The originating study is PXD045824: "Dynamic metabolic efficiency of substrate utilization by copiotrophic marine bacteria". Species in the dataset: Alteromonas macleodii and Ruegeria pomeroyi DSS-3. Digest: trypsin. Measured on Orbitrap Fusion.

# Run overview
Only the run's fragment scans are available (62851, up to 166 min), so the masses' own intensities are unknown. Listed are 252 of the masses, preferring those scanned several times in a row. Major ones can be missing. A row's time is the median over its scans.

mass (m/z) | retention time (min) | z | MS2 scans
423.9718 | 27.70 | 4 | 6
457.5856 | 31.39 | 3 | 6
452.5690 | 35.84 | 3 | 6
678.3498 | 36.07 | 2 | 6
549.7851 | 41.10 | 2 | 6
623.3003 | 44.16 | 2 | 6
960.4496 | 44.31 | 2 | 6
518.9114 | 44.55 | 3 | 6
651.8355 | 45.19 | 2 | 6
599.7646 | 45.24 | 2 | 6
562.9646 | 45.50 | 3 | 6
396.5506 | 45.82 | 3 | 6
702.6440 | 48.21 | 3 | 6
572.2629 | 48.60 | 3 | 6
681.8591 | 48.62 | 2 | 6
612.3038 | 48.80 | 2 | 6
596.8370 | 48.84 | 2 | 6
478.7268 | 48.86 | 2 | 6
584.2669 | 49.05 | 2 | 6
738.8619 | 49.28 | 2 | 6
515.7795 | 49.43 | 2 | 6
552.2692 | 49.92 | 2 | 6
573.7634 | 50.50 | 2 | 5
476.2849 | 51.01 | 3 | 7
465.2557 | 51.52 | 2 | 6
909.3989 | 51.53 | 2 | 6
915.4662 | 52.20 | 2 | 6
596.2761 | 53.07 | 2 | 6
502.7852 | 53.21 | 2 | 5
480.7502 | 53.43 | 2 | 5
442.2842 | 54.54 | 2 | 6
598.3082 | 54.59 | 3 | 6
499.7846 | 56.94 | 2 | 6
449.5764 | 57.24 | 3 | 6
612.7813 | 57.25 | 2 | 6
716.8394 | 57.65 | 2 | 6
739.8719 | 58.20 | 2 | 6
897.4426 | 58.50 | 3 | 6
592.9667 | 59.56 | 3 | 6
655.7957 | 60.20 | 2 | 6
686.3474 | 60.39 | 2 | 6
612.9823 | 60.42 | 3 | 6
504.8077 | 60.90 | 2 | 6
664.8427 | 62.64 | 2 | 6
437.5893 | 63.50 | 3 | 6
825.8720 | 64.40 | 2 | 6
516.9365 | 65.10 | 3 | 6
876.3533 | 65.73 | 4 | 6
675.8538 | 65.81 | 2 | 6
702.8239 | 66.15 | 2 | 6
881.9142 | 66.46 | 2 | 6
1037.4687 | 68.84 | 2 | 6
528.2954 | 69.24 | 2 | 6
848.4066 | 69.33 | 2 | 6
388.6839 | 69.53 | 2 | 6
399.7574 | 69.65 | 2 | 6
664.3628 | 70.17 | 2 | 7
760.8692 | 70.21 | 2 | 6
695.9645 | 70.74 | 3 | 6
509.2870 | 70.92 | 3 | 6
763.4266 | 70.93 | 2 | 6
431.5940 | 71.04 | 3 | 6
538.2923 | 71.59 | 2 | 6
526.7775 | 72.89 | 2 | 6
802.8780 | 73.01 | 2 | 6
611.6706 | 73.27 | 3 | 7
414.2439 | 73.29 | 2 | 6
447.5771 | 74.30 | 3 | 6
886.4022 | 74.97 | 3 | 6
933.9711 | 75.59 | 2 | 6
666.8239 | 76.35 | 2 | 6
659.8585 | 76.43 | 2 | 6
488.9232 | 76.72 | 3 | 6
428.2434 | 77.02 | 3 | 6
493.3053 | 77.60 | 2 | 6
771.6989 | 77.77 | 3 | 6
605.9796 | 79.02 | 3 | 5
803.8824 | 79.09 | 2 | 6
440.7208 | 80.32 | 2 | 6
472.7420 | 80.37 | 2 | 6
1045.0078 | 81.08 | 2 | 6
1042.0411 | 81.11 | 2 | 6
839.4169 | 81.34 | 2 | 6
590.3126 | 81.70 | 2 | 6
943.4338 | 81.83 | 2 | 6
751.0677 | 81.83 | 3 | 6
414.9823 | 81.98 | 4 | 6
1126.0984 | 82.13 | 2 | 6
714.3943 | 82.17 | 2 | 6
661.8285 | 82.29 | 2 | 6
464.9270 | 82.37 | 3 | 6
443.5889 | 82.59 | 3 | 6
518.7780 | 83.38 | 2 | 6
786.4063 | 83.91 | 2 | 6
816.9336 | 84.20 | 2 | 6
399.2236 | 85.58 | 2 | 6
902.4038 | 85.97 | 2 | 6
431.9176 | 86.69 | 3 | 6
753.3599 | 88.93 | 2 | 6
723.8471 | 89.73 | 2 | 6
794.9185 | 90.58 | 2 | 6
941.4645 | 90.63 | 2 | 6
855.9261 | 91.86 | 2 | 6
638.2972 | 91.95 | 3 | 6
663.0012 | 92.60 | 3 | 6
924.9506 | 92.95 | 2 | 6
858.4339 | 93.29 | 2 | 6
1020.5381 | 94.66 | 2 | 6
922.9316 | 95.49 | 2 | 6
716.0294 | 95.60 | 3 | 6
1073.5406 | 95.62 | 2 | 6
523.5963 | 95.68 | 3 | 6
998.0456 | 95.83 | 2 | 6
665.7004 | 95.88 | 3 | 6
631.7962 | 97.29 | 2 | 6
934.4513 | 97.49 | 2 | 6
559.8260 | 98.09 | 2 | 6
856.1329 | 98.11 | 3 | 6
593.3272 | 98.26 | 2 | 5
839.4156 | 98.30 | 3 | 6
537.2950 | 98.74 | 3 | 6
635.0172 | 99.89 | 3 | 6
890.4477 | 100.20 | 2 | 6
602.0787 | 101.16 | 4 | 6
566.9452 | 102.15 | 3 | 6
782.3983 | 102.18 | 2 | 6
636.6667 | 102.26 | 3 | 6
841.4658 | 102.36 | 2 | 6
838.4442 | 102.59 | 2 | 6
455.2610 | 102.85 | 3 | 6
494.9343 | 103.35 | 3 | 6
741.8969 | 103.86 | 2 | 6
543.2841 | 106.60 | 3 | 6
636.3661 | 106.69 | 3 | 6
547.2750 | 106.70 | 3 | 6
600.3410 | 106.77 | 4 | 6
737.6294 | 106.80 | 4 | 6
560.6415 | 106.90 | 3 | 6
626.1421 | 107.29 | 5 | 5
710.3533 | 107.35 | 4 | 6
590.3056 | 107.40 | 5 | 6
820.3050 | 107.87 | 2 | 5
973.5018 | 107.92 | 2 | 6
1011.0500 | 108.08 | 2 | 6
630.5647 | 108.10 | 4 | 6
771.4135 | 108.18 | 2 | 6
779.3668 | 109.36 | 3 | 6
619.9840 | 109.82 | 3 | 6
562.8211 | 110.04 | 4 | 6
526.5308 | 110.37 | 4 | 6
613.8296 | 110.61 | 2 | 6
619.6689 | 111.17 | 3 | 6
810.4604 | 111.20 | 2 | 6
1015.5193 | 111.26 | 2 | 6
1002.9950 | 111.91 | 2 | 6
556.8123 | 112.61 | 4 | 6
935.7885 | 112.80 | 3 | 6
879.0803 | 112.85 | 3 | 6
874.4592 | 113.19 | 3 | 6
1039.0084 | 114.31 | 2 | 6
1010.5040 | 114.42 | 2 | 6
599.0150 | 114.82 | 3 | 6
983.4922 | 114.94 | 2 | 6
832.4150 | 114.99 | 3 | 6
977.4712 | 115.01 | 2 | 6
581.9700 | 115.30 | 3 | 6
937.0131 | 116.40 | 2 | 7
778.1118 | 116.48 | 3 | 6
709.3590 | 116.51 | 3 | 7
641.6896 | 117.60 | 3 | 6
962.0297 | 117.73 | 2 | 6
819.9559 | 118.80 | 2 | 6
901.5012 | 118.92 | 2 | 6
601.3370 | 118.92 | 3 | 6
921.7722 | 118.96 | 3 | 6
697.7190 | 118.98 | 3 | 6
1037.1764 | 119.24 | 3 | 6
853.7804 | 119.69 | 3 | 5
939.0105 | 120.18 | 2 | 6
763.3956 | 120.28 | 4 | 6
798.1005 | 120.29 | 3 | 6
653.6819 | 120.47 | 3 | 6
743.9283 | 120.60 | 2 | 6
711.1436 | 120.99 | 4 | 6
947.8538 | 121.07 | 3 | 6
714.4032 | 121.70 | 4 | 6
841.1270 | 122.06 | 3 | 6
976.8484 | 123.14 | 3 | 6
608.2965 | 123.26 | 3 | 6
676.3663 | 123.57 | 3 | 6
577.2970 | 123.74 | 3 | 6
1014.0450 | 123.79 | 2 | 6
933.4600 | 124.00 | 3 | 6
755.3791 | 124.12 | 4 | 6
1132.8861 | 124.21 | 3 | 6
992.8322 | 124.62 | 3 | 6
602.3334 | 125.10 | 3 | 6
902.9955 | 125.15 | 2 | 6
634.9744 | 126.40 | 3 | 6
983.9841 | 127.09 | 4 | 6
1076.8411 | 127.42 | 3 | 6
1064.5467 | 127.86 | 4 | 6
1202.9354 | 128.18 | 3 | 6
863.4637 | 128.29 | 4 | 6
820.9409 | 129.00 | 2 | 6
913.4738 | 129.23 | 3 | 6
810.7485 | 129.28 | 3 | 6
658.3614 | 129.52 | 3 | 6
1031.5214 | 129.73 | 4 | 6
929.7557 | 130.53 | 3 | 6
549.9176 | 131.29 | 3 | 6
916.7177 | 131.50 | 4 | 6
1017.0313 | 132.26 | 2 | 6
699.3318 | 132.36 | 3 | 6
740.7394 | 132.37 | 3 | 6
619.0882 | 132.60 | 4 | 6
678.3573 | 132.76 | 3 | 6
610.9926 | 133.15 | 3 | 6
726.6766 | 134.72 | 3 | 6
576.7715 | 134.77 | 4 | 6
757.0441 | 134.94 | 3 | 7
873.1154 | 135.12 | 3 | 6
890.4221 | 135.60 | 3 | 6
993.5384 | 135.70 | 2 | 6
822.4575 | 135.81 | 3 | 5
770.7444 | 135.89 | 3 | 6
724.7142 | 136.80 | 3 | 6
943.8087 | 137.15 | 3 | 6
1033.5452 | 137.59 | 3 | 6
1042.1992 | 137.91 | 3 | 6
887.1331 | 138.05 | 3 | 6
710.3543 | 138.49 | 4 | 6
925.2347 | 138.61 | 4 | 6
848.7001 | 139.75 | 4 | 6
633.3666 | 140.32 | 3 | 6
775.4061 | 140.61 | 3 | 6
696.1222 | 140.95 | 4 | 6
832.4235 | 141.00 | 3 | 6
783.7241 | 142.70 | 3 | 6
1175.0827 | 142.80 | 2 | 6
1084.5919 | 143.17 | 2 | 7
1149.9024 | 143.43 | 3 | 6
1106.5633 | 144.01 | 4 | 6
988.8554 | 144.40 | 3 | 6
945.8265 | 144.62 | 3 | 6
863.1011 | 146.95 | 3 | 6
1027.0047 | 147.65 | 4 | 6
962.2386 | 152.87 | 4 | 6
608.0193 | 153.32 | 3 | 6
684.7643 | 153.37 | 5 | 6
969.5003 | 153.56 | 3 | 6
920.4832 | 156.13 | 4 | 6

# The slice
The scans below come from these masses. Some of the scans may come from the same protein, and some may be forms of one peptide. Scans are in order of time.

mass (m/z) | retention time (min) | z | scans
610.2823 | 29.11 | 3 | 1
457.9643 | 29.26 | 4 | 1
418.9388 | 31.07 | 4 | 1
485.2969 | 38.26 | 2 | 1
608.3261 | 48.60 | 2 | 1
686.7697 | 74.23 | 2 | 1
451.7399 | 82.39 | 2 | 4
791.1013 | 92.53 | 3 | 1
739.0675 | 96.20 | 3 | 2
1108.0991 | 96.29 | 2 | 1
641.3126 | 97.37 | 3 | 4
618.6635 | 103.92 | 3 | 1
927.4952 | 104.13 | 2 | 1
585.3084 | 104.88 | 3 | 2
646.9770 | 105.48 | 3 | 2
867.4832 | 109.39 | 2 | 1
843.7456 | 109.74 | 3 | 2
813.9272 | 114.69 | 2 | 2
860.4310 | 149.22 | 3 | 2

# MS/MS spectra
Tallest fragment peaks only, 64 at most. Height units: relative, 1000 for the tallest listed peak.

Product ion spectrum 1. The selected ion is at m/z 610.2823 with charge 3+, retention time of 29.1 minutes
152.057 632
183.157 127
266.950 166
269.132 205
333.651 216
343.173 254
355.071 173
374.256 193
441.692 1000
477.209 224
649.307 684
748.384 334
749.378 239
Peak annotations: 374.26 y3 +KAR, 649.31 y5 +C[Carbamidomethyl]D, 748.38 y6 +V, 343.17 b3 +RAD, 269.13 b5^2 +HG, 333.65 b6^2 +E, 441.69 b8^2 +TD, 477.21 b9^2 +A
Likeliest peptide: RADHGETDAQVC[Carbamidomethyl]DKAR, 99%
Source protein: Triosephosphate isomerase (tpiA, Q5LQ75)

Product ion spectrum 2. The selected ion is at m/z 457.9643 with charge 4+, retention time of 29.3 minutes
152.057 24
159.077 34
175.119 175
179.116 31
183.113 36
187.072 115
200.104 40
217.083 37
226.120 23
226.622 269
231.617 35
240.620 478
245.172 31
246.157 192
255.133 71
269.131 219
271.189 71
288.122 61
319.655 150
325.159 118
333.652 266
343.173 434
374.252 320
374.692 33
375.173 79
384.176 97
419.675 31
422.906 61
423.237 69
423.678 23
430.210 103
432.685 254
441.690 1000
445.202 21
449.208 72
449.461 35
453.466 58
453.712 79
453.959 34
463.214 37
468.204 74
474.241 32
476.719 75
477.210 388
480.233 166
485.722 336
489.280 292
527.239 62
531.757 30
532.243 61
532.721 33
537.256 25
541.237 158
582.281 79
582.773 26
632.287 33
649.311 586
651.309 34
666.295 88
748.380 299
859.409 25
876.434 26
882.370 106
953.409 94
The same neutral mass as scan 1, in a different charge state and at about the same time. Recurring here: scan 1's b3, b5^2, b6^2, b8^2, b9^2, y3, y5 and y6.
Peak annotations: 175.12 y1 +R, 246.16 y2 +A, 374.25 y3 +K, 489.28 y4 +D, 649.31 y5 +C[Carbamidomethyl], 325.16 y5^2, 748.38 y6 +V, 374.69 y6^2, 876.43 y7 +Q, 474.24 y8^2 +A, 531.76 y9^2 +D, 582.28 y10^2 +T, 343.17 b3 +RAD, 480.23 b4 +H, 240.62 b4^2, 537.26 b5 +G, 269.13 b5^2, 666.30 b6 +E, 333.65 b6^2, 384.18 b7^2 +T, 882.37 b8 +D, 441.69 b8^2, 953.41 b9 +A, 477.21 b9^2, 541.24 b10^2 +Q, 179.12 y3-NH3^2, 632.29 y5-NH3, 859.41 y7-NH3, 430.21 y7-NH3^2, 231.62 b4-H2O^2, 375.17 b7-H2O^2, 432.69 b8-H2O^2, 468.20 b9-H2O^2, 532.72 b10-NH3^2, 453.47 parent-H2O^4, 453.71 parent-NH3^4, 159.08 int. AD-CO, 187.07 int. AD, 200.10 int. AQ, 217.08 int. TD, 288.12 int. GET, 453.96 parent-NH3^4 isotope
Likeliest peptide: RADHGETDAQVC[Carbamidomethyl]DKAR, 99%
Source protein: Triosephosphate isomerase (tpiA, Q5LQ75)

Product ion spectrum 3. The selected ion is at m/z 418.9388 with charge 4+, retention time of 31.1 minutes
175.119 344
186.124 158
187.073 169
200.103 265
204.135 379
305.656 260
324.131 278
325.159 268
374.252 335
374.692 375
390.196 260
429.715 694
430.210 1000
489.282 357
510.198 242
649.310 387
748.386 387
Relative to scan 1, this peptide measures about 156.10 Da lighter. Shared peaks include that scan's y3, y5 and y6. Moved by the same mass: that scan's b3 to 187.07 (b2 here).
Peak annotations: 175.12 y1 +R, 374.25 y3 +KA, 489.28 y4 +D, 649.31 y5 +C[Carbamidomethyl], 325.16 y5^2, 748.39 y6 +V, 374.69 y6^2, 187.07 b2 +AD, 324.13 b3 +H, 510.20 b5 +GE, 429.72 y7-H2O^2, 430.21 y7-NH3^2, 200.10 int. AQ
Likeliest peptide: ADHGETDAQVC[Carbamidomethyl]DKAR, 99%
Source protein: Triosephosphate isomerase (tpiA, Q5LQ75)

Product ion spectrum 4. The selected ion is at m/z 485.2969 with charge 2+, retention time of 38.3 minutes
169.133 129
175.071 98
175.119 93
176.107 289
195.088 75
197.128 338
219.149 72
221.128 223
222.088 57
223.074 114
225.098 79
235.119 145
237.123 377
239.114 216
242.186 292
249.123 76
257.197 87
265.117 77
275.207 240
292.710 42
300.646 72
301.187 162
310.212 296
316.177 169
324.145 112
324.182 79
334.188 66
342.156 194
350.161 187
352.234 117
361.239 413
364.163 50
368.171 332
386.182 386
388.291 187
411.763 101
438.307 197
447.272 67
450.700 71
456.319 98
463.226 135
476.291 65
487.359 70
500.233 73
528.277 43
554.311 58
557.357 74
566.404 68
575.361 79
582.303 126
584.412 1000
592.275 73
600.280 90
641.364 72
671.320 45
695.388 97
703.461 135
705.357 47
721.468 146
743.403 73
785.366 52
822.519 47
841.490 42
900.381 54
Peak annotations: 275.21 y2 +KK, 388.29 y3 +L, 487.36 y4 +V, 584.41 y5 +P, 292.71 y5^2, 721.47 y6 +H, 361.24 y6^2, 822.52 y7 +T, 411.76 y7^2, 249.12 b2 +FT, 386.18 b3 +H, 582.30 b5 +PV, 695.39 b6 +L, 257.20 y2-H2O, 368.17 b3-H2O, 221.13 a2, 554.31 a5, 476.29 parent-H2O^2, 310.21 int. PVL, 334.19 int. HPV, 438.31 int. PVLK, 447.27 int. HPVL
Likeliest peptide: FTHPVLKK, 99%
Source protein: Small ribosomal subunit protein uS17 (rpsQ, Q5LW49)

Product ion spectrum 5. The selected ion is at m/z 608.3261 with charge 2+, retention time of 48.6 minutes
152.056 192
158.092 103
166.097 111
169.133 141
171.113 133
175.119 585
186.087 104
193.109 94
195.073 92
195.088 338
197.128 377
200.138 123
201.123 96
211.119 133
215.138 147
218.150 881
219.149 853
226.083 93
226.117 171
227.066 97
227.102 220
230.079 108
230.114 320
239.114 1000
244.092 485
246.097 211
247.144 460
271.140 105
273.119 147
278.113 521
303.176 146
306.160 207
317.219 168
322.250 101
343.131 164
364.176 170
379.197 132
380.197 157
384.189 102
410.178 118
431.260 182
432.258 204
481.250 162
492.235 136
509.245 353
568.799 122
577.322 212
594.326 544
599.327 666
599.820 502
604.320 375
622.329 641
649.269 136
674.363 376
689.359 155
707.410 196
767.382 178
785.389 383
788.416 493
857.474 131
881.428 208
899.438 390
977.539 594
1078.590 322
Peak annotations: 218.15 y2 +AK, 317.22 y3 +V, 431.26 y4 +N, 594.33 y5 +Y, 707.41 y6 +I, 977.54 y9 +GNV, 1078.59 y10 +T, 239.11 b2 +HT, 410.18 b4 +GN, 509.25 b5 +V, 622.33 b6 +I, 785.39 b7 +Y, 899.44 b8 +N, 200.14 y2-H2O, 201.12 y2-NH3, 604.32 b6-H2O, 767.38 b7-H2O, 881.43 b8-H2O, 211.12 a2, 481.25 a5, 599.33 parent-H2O^2, 599.82 parent-NH3^2, 171.11 int. VA, 271.14 int. GNV, 273.12 int. TGN, 278.11 int. YN
Likeliest peptide: HTGNVIYNVAK, 99%
Source protein: Gentisate 1,2-dioxygenase (gtdA-2, Q5LLB1)

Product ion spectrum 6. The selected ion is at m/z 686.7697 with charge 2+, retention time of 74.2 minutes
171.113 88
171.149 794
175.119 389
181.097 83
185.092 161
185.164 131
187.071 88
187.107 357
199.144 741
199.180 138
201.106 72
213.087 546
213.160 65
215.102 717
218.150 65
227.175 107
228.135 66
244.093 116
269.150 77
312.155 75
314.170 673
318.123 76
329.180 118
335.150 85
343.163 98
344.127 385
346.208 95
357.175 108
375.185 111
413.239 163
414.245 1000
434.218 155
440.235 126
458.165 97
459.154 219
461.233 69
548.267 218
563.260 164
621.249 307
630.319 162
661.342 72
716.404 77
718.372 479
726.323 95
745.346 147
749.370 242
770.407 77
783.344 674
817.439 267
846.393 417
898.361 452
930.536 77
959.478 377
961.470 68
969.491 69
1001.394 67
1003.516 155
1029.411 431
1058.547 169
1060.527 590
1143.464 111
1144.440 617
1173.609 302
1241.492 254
Peak annotations: 175.12 y1 +R, 335.15 y2 +C[Carbamidomethyl], 434.22 y3 +V, 563.26 y4 +E, 726.32 y5 +Y, 783.34 y6 +G, 1029.41 y8 +MD, 1144.44 y9 +D, 1241.49 y10 +P, 621.25 y10^2, 344.13 b3 +MPD, 318.12 y2-NH3, 201.11 a2, 459.15 int. PDMD
Likeliest peptide: MPDMDGYEVC[Carbamidomethyl]R, 99%
Source protein: DNA-binding response regulator, LysR family (SPO3037, Q5LP15)
Looks chimeric with: VVIGGEVGLSDQAK, charge 2, m/z 686.38; its peaks: 199.14 b2, 218.15 y2, 346.21 y3, 461.23 y4, 548.27 y5, 718.37 y7, 817.44 y8, 1060.53 y11, 1173.61 y12

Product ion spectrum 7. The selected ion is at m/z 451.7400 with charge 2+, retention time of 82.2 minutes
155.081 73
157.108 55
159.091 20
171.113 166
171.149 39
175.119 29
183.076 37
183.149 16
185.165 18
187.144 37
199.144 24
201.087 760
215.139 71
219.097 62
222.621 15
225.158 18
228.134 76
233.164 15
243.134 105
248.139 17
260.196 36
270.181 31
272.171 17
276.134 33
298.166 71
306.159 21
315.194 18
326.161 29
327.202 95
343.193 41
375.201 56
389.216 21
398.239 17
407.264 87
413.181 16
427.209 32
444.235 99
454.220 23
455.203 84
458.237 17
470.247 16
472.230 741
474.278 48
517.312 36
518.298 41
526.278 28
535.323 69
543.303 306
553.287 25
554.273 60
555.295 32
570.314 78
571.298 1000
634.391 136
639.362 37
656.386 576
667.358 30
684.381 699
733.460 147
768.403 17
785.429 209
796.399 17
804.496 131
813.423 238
Peak annotations: 219.10 y2 +EA, 472.23 b3 +RWE, 571.30 b4 +V, 684.38 b5 +L, 813.42 b6 +E, 201.09 y2-H2O, 326.16 b2-NH3, 454.22 b3-H2O, 455.20 b3-NH3, 553.29 b4-H2O, 554.27 b4-NH3, 667.36 b5-NH3, 796.40 b6-NH3, 315.19 a2, 444.24 a3, 543.30 a4, 656.39 a5, 785.43 a6, 215.14 int. LE-CO, 243.13 int. LE, 159.09 immonium W
Likeliest peptide: RWEVLEA, 99%
Source protein: Small ribosomal subunit protein uS17 (rpsQ, Q5LW49)

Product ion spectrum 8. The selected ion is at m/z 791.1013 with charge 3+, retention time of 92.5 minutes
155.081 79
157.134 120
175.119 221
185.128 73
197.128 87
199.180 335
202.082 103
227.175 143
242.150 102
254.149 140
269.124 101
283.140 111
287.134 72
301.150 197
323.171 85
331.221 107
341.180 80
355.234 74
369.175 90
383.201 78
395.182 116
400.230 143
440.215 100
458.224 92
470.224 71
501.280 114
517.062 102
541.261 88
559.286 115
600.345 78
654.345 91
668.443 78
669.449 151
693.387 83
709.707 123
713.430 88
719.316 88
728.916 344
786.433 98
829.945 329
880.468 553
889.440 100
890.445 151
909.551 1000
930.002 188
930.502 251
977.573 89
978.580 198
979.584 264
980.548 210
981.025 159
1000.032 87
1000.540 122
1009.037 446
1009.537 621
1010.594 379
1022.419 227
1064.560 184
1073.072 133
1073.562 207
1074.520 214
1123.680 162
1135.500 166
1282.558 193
Peak annotations: 175.12 y1 +R, 331.22 y2 +R, 728.92 y13^2, 786.43 y14^2 +D, 829.95 y15^2 +S, 880.47 y16^2 +T, 930.00 y17^2 +V, 1009.04 y19^2 +GT, 1073.07 y20^2 +Q, 227.18 b2 +IL, 355.23 b3 +Q, 1000.03 y19-H2O^2, 1064.56 y20-NH3^2, 199.18 a2, 269.12 int. QGT-H2O, 283.14 int. AQT-H2O, 287.13 int. QGT, 301.15 int. AQT, 930.50 y17^2 isotope, 1000.54 y19-H2O^2 isotope, 1009.54 y19^2 isotope
Likeliest peptide: ILQGTVTSDANAQTVTVLVERR, 90%
Source protein: Small ribosomal subunit protein uS17 (rpsQ, Q5LW49)

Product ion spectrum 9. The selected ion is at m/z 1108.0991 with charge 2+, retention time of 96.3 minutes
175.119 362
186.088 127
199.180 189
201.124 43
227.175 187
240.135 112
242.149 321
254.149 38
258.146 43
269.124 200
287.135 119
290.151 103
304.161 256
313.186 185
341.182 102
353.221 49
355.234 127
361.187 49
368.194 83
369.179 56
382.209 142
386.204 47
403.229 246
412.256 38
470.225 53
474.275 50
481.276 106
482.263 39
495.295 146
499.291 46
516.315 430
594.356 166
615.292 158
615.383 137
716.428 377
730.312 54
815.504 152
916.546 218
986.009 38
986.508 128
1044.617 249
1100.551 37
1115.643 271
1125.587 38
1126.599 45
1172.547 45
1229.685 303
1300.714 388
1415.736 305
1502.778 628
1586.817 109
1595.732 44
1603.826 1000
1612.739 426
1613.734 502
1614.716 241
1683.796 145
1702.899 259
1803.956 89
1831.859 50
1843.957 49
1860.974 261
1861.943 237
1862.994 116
Relative to scan 8, this peptide measures about 156.10 Da lighter. The peaks in common include scan 8's b2, b3 and y1.
Peak annotations: 175.12 y1 +R, 304.16 y2 +E, 403.23 y3 +V, 516.32 y4 +L, 615.38 y5 +V, 716.43 y6 +T, 815.50 y7 +V, 916.55 y8 +T, 1044.62 y9 +Q, 1115.64 y10 +A, 1229.69 y11 +N, 1300.71 y12 +A, 1415.74 y13 +D, 1502.78 y14 +S, 1603.83 y15 +T, 1702.90 y16 +V, 1803.96 y17 +T, 1860.97 y18 +G, 227.18 b2 +IL, 355.23 b3 +Q, 412.26 b4 +G, 986.51 b10, 1100.55 b11 +N, 287.14 y2-NH3, 386.20 y3-NH3, 499.29 y4-NH3, 1586.82 y15-NH3, 1843.96 y18-NH3, 986.01 y19-H2O^2, 495.30 b5-H2O, 594.36 b6-H2O, 199.18 a2, 186.09 int. QG, 201.12 int. TV, 240.14 int. GTV-H2O, 242.15 int. LQ, 258.15 int. GTV
Likeliest peptide: ILQGTVTSDANAQTVTVLVER, 99%
Source protein: Small ribosomal subunit protein uS17 (rpsQ, Q5LW49)

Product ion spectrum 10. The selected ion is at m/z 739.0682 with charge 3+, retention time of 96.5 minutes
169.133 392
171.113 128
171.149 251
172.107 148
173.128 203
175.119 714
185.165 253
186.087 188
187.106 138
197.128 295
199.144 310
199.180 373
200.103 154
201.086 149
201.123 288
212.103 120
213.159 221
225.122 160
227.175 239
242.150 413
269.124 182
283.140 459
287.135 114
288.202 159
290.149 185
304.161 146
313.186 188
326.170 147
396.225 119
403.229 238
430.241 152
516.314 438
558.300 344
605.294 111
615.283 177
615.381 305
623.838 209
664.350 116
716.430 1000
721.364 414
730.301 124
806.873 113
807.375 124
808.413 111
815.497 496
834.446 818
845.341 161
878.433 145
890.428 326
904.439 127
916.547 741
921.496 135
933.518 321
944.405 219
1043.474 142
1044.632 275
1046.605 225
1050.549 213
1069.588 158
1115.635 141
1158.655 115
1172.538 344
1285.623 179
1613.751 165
The same neutral mass as scan 9, in a different charge state and at about the same time. Recurring here: that scan's y2, y3, y4, y5, y6, y7, y8 and y10.
Peak annotations: 175.12 y1 +R, 304.16 y2 +E, 403.23 y3 +V, 516.31 y4 +L, 615.38 y5 +V, 716.43 y6 +T, 815.50 y7 +V, 916.55 y8 +T, 1115.64 y10 +AQ, 227.18 b2 +IL, 287.14 y2-NH3, 199.18 a2
Likeliest peptide: ILQGTVTSDANAQTVTVLVER, 99%
Source protein: Small ribosomal subunit protein uS17 (rpsQ, Q5LW49)
Looks chimeric with: LQAAFAPTELEVVDDSESHR, charge 3, m/z 738.69; its peaks: 242.15 b2, 313.19 b3, 615.28 y5, 845.34 y7, 944.41 y8, 1043.47 y9

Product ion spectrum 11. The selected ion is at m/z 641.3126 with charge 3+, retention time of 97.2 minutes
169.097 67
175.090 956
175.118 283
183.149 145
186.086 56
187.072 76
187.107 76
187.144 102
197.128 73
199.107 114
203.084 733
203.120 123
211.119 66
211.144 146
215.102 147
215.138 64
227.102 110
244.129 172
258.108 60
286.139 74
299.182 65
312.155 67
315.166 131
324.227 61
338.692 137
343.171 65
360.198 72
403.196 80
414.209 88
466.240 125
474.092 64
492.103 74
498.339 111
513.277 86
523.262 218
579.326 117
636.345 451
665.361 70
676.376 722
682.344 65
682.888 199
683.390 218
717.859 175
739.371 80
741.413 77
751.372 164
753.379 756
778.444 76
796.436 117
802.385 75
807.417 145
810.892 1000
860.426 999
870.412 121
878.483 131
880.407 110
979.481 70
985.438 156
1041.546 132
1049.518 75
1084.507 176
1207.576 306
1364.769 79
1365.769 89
Peak annotations: 175.12 y1 +R, 360.20 y3 +NA, 523.26 y4 +Y, 636.35 y5 +I, 751.37 y6 +D, 880.41 y7 +E, 979.48 y8 +V, 1207.58 y10 +PM, 682.34 y11^2 +R, 717.86 y12^2 +A, 753.38 y13^2 +A, 810.89 y14^2 +D, 860.43 y15^2 +V, 203.08 b2 +AM, 343.17 y3-NH3, 802.39 y14-NH3^2, 175.09 a2, 186.09 int. NA, 187.07 int. DA, 187.11 int. VD-CO, 215.10 int. VD, 258.11 int. DAA, 286.14 int. VDA, 299.18 int. AAR, 414.21 int. DAAR
Likeliest peptide: AMVDAARPMVEDIYNAR, 99%
Source protein: TRAP transporter, periplasmic protein (SPO1112, Q5LUE2)

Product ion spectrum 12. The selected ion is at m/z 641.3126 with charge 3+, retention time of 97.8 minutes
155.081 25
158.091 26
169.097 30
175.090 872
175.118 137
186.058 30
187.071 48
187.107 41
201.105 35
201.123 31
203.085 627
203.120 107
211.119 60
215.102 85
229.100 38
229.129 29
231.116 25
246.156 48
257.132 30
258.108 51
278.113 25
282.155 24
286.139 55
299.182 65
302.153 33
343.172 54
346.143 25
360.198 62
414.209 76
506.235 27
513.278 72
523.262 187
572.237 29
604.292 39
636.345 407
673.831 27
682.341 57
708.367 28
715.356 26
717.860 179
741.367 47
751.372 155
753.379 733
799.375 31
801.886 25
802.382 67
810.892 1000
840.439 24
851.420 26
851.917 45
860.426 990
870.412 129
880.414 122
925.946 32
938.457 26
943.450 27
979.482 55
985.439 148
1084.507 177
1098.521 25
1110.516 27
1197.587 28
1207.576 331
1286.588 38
Same precursor as scan 11. The peaks in common include that scan's y7, y8, y10, y11^2, y12^2, y13^2, y14^2 and y15^2.
Peak annotations: 175.12 y1 +R, 246.16 y2 +A, 360.20 y3 +N, 523.26 y4 +Y, 636.35 y5 +I, 751.37 y6 +D, 880.41 y7 +E, 979.48 y8 +V, 1110.52 y9 +M, 1207.58 y10 +P, 604.29 y10^2, 682.34 y11^2 +R, 717.86 y12^2 +A, 753.38 y13^2 +A, 810.89 y14^2 +D, 860.43 y15^2 +V, 925.95 y16^2 +M, 203.09 b2 +AM, 302.15 b3 +V, 715.36 b7, 943.45 b9 +PM, 1286.59 b12 +VED, 158.09 y1-NH3, 229.13 y2-NH3, 343.17 y3-NH3, 506.24 y4-NH3, 673.83 y11-NH3^2, 801.89 y14-H2O^2, 802.38 y14-NH3^2, 851.42 y15-H2O^2, 851.92 y15-NH3^2, 175.09 a2, 187.07 int. DA, 187.11 int. VD-CO, 201.11 int. PM-CO, 203.12 int. MV-CO, 215.10 int. VD, 229.10 int. PM, 231.12 int. MV, 258.11 int. DAA, 278.11 int. YN, 286.14 int. VDA, 299.18 int. AAR, 346.14 int. MVD, 414.21 int. DAAR, 572.24 int. PMVED
Likeliest peptide: AMVDAARPMVEDIYNAR, 99%
Source protein: TRAP transporter, periplasmic protein (SPO1112, Q5LUE2)

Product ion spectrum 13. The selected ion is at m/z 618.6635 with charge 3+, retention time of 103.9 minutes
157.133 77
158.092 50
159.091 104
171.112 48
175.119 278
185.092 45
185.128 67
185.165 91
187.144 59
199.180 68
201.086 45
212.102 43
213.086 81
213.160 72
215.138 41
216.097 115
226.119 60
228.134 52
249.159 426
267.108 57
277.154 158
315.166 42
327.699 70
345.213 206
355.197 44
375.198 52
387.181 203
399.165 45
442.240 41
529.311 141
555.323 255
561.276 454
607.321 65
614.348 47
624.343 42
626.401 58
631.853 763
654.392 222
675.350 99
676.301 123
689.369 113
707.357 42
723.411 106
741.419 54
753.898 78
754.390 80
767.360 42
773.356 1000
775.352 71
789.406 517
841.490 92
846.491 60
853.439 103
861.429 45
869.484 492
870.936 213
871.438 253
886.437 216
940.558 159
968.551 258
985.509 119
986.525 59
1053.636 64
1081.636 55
Peak annotations: 175.12 y1 +R, 375.20 y3 +AE, 561.28 y4 +W, 676.30 y5 +D, 773.36 y6 +P, 387.18 y6^2, 886.44 y7 +L, 985.51 y8 +V, 442.24 b4, 555.32 b5 +L, 654.39 b6 +V, 327.70 b6^2, 741.42 b7 +S, 869.48 b8 +Q, 968.55 b9 +V, 1081.64 b10 +L, 158.09 y1-NH3, 723.41 b7-H2O, 626.40 a6, 841.49 a8, 940.56 a9, 1053.64 a10, 185.09 int. PD-CO, 185.17 int. VL-CO, 201.09 int. AE, 213.09 int. PD, 213.16 int. VL, 216.10 int. SQ, 228.13 int. QV, 315.17 int. VSQ, 399.17 int. PDW, 159.09 immonium W
Likeliest peptide: ARDVLVSQVLPDWAER, 90%
Source protein: TRAP transporter, periplasmic protein (SPO1112, Q5LUE2)
Looks chimeric with: EHLGGIC[Carbamidomethyl]LNWGC[Carbamidomethyl]IPTK, charge 3, m/z 618.97; its peaks: 267.11 b2, 345.21 y3, 607.32 b6, 675.35 y6, 861.43 y7

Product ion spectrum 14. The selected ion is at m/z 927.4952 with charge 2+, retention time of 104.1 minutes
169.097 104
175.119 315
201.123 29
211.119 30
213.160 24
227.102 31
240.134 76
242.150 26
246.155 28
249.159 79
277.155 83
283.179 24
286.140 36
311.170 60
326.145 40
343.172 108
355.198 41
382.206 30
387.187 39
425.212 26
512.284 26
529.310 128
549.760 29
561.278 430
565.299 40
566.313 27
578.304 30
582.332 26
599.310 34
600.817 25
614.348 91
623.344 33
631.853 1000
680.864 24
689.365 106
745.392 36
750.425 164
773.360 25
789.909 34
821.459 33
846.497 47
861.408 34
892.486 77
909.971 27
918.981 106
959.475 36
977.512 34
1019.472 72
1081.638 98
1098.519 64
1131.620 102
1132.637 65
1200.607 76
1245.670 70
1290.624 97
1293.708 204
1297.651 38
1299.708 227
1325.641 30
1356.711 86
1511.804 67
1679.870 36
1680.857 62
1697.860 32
The same neutral mass as scan 13, in a different charge state and at about the same time. The peaks in common include that scan's b10, y1, y4 and y6.
Peak annotations: 175.12 y1 +R, 561.28 y4 +WAE, 773.36 y6 +PD, 1200.61 y10, 1511.80 y13 +VLV, 343.17 b3 +ARD, 1081.64 b10, 1293.71 b12 +PD, 1679.87 b15 +WAE, 211.12 b2-NH3, 326.15 b3-NH3, 425.21 b4-NH3, 918.98 parent-NH3^2
Likeliest peptide: ARDVLVSQVLPDWAER, 90%
Source protein: TRAP transporter, periplasmic protein (SPO1112, Q5LUE2)

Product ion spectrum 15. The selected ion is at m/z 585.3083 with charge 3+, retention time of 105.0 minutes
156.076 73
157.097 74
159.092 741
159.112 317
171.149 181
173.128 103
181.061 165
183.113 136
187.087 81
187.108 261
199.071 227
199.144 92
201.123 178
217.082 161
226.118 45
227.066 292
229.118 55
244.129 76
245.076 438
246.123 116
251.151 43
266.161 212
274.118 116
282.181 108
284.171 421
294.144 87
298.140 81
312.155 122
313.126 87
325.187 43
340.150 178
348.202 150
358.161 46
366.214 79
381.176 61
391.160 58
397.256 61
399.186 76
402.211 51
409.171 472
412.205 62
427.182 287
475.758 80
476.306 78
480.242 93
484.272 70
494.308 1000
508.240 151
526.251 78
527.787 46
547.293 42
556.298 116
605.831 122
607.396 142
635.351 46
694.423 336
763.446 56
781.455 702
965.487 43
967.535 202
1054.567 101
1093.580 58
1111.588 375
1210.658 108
Peak annotations: 284.17 y2 +HK, 397.26 y3 +L, 494.31 y4 +P, 607.40 y5 +L, 694.42 y6 +S, 781.46 y7 +S, 967.54 y8 +W, 484.27 y8^2, 1054.57 y9 +S, 527.79 y9^2, 1111.59 y10 +G, 556.30 y10^2, 1210.66 y11 +V, 605.83 y11^2, 245.08 b2 +ED, 358.16 b3 +L, 266.16 y2-H2O, 763.45 y7-H2O, 475.76 y8-NH3^2, 1093.58 y10-H2O, 547.29 y10-H2O^2, 227.07 b2-H2O, 340.15 b3-H2O, 427.18 b4-H2O, 526.25 b5-H2O, 217.08 a2, 157.10 int. VG, 159.11 int. SV-CO, 171.15 int. VV-CO, 173.13 int. LS-CO, 183.11 int. LS-H2O, 187.11 int. SV, 199.14 int. VV, 201.12 int. LS, 226.12 int. VGS-H2O, 229.12 int. DL, 244.13 int. VGS, 246.12 int. SW-CO, 251.15 int. LH, 274.12 int. SW, 348.20 int. PLH, 159.09 immonium W
Likeliest peptide: EDLSVVGSWSSLPLHK, 99%
Source protein: TRAP transporter, periplasmic protein (SPO1112, Q5LUE2)

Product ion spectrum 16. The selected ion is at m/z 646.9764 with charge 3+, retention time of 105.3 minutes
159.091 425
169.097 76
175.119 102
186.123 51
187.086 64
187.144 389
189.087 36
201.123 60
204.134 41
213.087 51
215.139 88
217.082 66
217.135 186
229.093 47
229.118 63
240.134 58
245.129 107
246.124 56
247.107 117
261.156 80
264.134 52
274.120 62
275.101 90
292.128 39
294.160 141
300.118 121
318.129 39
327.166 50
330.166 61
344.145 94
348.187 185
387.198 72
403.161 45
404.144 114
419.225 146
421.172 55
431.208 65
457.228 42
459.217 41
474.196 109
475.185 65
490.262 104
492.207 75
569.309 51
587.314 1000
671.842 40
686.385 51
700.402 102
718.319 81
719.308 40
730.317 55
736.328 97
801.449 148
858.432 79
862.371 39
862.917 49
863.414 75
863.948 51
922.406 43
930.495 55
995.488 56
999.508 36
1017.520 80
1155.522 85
Peak annotations: 204.13 y2 +GK, 261.16 y3 +G, 348.19 y4 +S, 419.23 y5 +A, 490.26 y6 +A, 587.31 y7 +P, 294.16 y7^2, 700.40 y8 +L, 801.45 y9 +T, 930.50 y10 +E, 1017.52 y11 +S, 292.13 b2 +QY, 421.17 b3 +E, 492.21 b4 +A, 736.33 b6 +PF, 922.41 b7 +W, 186.12 y2-H2O, 569.31 y7-H2O, 999.51 y11-H2O, 274.12 b2-H2O, 275.10 b2-NH3, 403.16 b3-H2O, 404.14 b3-NH3, 474.20 b4-H2O, 475.19 b4-NH3, 718.32 b6-H2O, 719.31 b6-NH3, 264.13 a2, 169.10 int. AP, 187.14 int. TL-CO, 189.09 int. SE-CO, 215.14 int. TL, 217.08 int. SE, 217.14 int. PF-CO, 240.13 int. PAA, 245.13 int. PF, 300.12 int. SET-H2O, 318.13 int. SET, 327.17 int. PAAS, 431.21 int. PFW, 159.09 immonium W
Likeliest peptide: QYEAPFWSETLPAASGGK, 99%
Source protein: TRAP transporter, periplasmic protein (SPO1112, Q5LUE2)

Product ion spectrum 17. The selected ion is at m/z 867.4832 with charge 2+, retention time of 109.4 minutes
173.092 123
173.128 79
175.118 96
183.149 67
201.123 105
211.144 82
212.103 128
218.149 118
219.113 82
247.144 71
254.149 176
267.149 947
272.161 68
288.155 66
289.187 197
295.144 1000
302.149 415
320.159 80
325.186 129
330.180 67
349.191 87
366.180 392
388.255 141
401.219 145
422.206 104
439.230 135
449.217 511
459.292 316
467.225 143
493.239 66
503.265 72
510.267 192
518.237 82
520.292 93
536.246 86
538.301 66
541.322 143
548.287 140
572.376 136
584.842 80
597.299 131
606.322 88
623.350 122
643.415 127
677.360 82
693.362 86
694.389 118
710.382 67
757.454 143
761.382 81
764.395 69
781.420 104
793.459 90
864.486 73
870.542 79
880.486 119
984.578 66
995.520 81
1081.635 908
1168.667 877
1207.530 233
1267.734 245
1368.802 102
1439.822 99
Peak annotations: 218.15 y2 +AK, 289.19 y3 +A, 388.26 y4 +V, 459.29 y5 +A, 572.38 y6 +I, 643.42 y7 +A, 757.45 y8 +N, 870.54 y9 +L, 984.58 y10 +N, 1081.64 y11 +P, 541.32 y11^2, 1168.67 y12 +S, 584.84 y12^2, 1267.73 y13 +V, 1439.82 y15 +AT, 295.14 b2 +FF, 366.18 b3 +A, 467.23 b4 +T, 201.12 y2-NH3, 272.16 y3-NH3, 449.22 b4-H2O, 548.29 b5-H2O, 267.15 a2, 173.09 int. AT, 212.10 int. PN, 219.11 int. FA, 288.16 int. TVS, 302.15 int. FAT-H2O, 320.16 int. FAT, 325.19 int. PNL, 439.23 int. PNLN, 510.27 int. PNLNA, 623.35 int. PNLNAI
Likeliest peptide: FFATVSPNLNAIAVAAK, 99%
Source protein: DNA-binding response regulator, LysR family (SPO3037, Q5LP15)

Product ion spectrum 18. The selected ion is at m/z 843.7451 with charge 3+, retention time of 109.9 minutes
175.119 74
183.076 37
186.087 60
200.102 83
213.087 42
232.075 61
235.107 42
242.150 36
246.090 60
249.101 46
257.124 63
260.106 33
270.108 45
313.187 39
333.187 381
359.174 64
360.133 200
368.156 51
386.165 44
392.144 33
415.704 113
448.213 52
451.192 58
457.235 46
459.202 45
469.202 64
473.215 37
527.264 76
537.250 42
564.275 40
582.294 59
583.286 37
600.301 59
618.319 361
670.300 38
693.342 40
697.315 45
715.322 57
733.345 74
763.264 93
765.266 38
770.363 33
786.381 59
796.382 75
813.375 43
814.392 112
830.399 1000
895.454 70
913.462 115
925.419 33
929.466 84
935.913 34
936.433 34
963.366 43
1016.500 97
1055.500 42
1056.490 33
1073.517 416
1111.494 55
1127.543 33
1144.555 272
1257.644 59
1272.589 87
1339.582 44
Peak annotations: 175.12 y1 +R, 333.19 y3 +GT, 448.21 y4 +D, 618.32 y6 +GI, 733.35 y7 +D, 830.40 y8 +P, 415.70 y8^2, 929.47 y9 +V, 1016.50 y10 +S, 1073.52 y11 +G, 1144.56 y12 +A, 1257.64 y13 +L, 386.17 b4, 600.30 b6 +TL, 715.32 b7 +D, 814.39 b8 +V, 913.46 b9 +V, 1272.59 b12 +C[Carbamidomethyl]AQ, 813.38 y8-NH3, 1056.49 y11-NH3, 1127.54 y12-NH3, 564.28 y12-NH3^2, 183.08 b2-H2O, 368.16 b4-H2O, 469.20 b5-H2O, 582.29 b6-H2O, 697.32 b7-H2O, 796.38 b8-H2O, 895.45 b9-H2O, 186.09 int. GQ, 200.10 int. AQ, 213.09 int. PD, 232.08 int. C[Carbamidomethyl]A, 242.15 int. QL, 257.12 int. AGQ, 260.11 int. VC[Carbamidomethyl], 270.11 int. PDG, 313.19 int. AQL, 359.17 int. VVC[Carbamidomethyl], 360.13 int. C[Carbamidomethyl]AQ, 459.20 int. VC[Carbamidomethyl]AQ, 473.22 int. C[Carbamidomethyl]AQL
Likeliest peptide: EAGQTLDVVC[Carbamidomethyl]AQLAGSVPDGIDGTR, 99%
Source protein: Triosephosphate isomerase (tpiA, Q5LQ75)

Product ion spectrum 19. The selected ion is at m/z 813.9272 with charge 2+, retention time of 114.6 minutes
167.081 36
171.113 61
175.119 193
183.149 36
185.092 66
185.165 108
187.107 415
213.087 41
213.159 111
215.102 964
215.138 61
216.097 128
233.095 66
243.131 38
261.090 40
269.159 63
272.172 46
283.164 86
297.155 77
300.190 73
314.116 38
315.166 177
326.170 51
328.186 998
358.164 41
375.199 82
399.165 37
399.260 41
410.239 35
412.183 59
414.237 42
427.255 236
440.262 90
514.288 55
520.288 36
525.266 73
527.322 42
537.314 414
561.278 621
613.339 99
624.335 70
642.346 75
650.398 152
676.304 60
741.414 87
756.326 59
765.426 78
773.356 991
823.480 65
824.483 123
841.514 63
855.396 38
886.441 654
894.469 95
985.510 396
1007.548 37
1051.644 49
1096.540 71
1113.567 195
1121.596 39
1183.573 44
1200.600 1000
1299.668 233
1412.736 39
Against scan 13, the neutral mass is about 227.13 Da lighter. Recurring here: that scan's y1, y3, y4, y5, y6, y7 and y8. Shifted by that mass: scan 13's b5 to 328.19 (b3 here), b6 to 427.26 (b4 here), b7 to 514.29 (b5 here), b8 to 642.35 (b6 here), b9 to 741.41 (b7 here).
Peak annotations: 175.12 y1 +R, 375.20 y3 +AE, 561.28 y4 +W, 676.30 y5 +D, 773.36 y6 +P, 886.44 y7 +L, 985.51 y8 +V, 1113.57 y9 +Q, 1200.60 y10 +S, 1299.67 y11 +V, 215.10 b2 +DV, 328.19 b3 +L, 427.26 b4 +V, 514.29 b5 +S, 642.35 b6 +Q, 741.41 b7 +V, 756.33 y6-NH3, 1096.54 y9-NH3, 1183.57 y10-NH3, 624.34 b6-H2O, 187.11 a2, 300.19 a3, 399.26 a4, 185.09 int. PD-CO, 185.17 int. VL-CO, 213.09 int. PD, 213.16 int. VL, 216.10 int. SQ, 297.16 int. VSQ-H2O, 315.17 int. VSQ, 326.17 int. LPD, 399.17 int. PDW, 414.24 int. VSQV
Likeliest peptide: DVLVSQVLPDWAER, 99%
Source protein: TRAP transporter, periplasmic protein (SPO1112, Q5LUE2)
Looks chimeric with: EMAADNKILGQFNLEDIPPAPR, charge 3, m/z 813.75; its peaks: 261.09 b2, 272.17 y2, 440.26 y4, 537.31 y5, 650.40 y6, 765.43 y7, 894.47 y8, 1007.55 y9, 1121.60 y10

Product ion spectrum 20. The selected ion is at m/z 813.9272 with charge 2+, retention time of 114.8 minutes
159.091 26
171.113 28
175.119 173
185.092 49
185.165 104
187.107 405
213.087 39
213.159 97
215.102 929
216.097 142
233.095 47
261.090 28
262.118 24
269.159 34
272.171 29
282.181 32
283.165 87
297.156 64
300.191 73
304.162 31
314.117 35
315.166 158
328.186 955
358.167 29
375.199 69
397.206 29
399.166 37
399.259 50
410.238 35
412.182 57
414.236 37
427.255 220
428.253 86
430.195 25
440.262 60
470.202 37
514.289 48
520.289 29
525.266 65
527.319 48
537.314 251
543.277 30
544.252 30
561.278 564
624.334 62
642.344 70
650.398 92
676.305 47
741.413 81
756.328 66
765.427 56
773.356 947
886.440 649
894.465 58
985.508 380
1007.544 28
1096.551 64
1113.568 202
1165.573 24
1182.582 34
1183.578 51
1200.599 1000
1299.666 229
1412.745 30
The same precursor as scan 19 and at about the same time. Recurring here: that scan's y4, y5, y6, y7, y8, y9, y10 and y11.
Peak annotations: 175.12 y1 +R, 304.16 y2 +E, 375.20 y3 +A, 561.28 y4 +W, 676.31 y5 +D, 773.36 y6 +P, 886.44 y7 +L, 985.51 y8 +V, 1113.57 y9 +Q, 1200.60 y10 +S, 1299.67 y11 +V, 1412.75 y12 +L, 215.10 b2 +DV, 328.19 b3 +L, 427.26 b4 +V, 514.29 b5 +S, 642.34 b6 +Q, 741.41 b7 +V, 544.25 y4-NH3, 756.33 y6-NH3, 1096.55 y9-NH3, 1182.58 y10-H2O, 1183.58 y10-NH3, 624.33 b6-H2O, 187.11 a2, 300.19 a3, 399.26 a4, 185.09 int. PD-CO, 185.17 int. VL-CO, 213.09 int. PD, 213.16 int. VL, 216.10 int. SQ, 297.16 int. VSQ-H2O, 315.17 int. VSQ, 399.17 int. PDW, 414.24 int. VSQV, 428.25 int. LVSQ, 470.20 int. PDWA, 159.09 immonium W
Likeliest peptide: DVLVSQVLPDWAER, 99%
Source protein: TRAP transporter, periplasmic protein (SPO1112, Q5LUE2)
Looks chimeric with: EMAADNKILGQFNLEDIPPAPR, charge 3, m/z 813.75; its peaks: 261.09 b2, 272.17 y2, 440.26 y4, 537.31 y5, 650.40 y6, 765.43 y7, 894.47 y8

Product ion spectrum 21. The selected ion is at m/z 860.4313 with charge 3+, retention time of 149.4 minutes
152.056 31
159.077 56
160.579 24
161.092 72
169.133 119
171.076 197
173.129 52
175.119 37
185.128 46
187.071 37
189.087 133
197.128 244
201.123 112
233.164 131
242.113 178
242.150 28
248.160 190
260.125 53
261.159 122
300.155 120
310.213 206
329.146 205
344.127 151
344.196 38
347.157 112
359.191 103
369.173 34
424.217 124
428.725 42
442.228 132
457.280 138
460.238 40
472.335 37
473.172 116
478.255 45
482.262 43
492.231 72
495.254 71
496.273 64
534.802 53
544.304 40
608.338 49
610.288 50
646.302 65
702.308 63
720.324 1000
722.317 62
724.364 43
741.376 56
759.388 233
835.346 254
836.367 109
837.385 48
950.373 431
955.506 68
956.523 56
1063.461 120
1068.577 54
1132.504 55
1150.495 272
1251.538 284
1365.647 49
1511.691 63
Peak annotations: 248.16 y2 +TK, 492.23 y4 +DE, 720.32 y6 +PM, 835.35 y7 +D, 950.37 y8 +D, 1063.46 y9 +L, 1150.50 y10 +S, 1251.54 y11 +T, 1511.69 y13 +FL, 189.09 b2 +ST, 260.13 b3 +A, 347.16 b4 +S, 460.24 b5 +L, 646.30 b7 +AD, 759.39 b8 +I, 955.51 b10 +PV, 1068.58 b11 +I, 359.19 y3-H2O, 702.31 y6-H2O, 171.08 b2-H2O, 242.11 b3-H2O, 329.15 b4-H2O, 442.23 b5-H2O, 741.38 b8-H2O, 161.09 a2, 159.08 int. AS, 169.13 int. PV-CO, 173.13 int. SL-CO, 185.13 int. LA, 187.07 int. AD, 197.13 int. PV, 201.12 int. SL, 233.16 int. IF-CO, 261.16 int. IF, 300.16 int. LAD, 310.21 int. IPV, 344.13 int. DPM, 457.28 int. PVIF, 473.17 int. PMDE
Likeliest peptide: STASLADIPVIFLTSLDDPMDETK, 99%
Source protein: DNA-binding response regulator, LysR family (SPO3037, Q5LP15)

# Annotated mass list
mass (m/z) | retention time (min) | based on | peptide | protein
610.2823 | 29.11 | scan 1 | RADHGETDAQVC[Carbamidomethyl]DKAR | tpiA
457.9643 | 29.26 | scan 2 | RADHGETDAQVC[Carbamidomethyl]DKAR | tpiA
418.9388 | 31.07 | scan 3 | ADHGETDAQVC[Carbamidomethyl]DKAR | tpiA
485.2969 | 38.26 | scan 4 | FTHPVLKK | rpsQ
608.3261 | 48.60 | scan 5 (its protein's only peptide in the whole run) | HTGNVIYNVAK | gtdA-2 (rests on one peptide)
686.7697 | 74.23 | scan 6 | MPDMDGYEVC[Carbamidomethyl]R | DNA-binding response regulator, LysR family (Q5LP15)
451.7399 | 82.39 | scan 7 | RWEVLEA | rpsQ
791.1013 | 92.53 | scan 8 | ILQGTVTSDANAQTVTVLVERR | rpsQ
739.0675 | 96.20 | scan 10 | ILQGTVTSDANAQTVTVLVER | rpsQ
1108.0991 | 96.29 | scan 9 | ILQGTVTSDANAQTVTVLVER | rpsQ
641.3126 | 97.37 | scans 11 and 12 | AMVDAARPMVEDIYNAR | TRAP transporter, periplasmic protein (Q5LUE2)
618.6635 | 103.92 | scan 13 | ARDVLVSQVLPDWAER | TRAP transporter, periplasmic protein (Q5LUE2)
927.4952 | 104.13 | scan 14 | ARDVLVSQVLPDWAER | TRAP transporter, periplasmic protein (Q5LUE2)
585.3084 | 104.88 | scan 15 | EDLSVVGSWSSLPLHK | TRAP transporter, periplasmic protein (Q5LUE2)
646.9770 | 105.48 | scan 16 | QYEAPFWSETLPAASGGK | TRAP transporter, periplasmic protein (Q5LUE2)
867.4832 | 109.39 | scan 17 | FFATVSPNLNAIAVAAK | DNA-binding response regulator, LysR family (Q5LP15)
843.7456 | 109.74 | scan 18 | EAGQTLDVVC[Carbamidomethyl]AQLAGSVPDGIDGTR | tpiA
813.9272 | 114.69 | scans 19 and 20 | DVLVSQVLPDWAER | TRAP transporter, periplasmic protein (Q5LUE2)
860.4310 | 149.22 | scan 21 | STASLADIPVIFLTSLDDPMDETK | DNA-binding response regulator, LysR family (Q5LP15)

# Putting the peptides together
- Scans 1, 2, 3 and 18: 3 peptides of Triosephosphate isomerase (tpiA, Q5LQ75). These scans cover residues 97-112 and 133-157 of its 251 residues.
- Scans 4, 7, 8, 9 and 10: 4 peptides of Small ribosomal subunit protein uS17 (rpsQ, Q5LW49). These scans cover residues 5-34 and 70-76 of its 76 residues.
- Scans 6, 17 and 21: 3 peptides of DNA-binding response regulator, LysR family (SPO3037, Q5LP15). These scans cover residues 72-88, 165-175 and 179-202 of its 269 residues.
- Scans 11, 12, 13, 14, 15, 16, 19 and 20: 5 peptides of TRAP transporter, periplasmic protein (SPO1112, Q5LUE2). These scans cover residues 21-54, 115-131 and 306-321 of its 345 residues.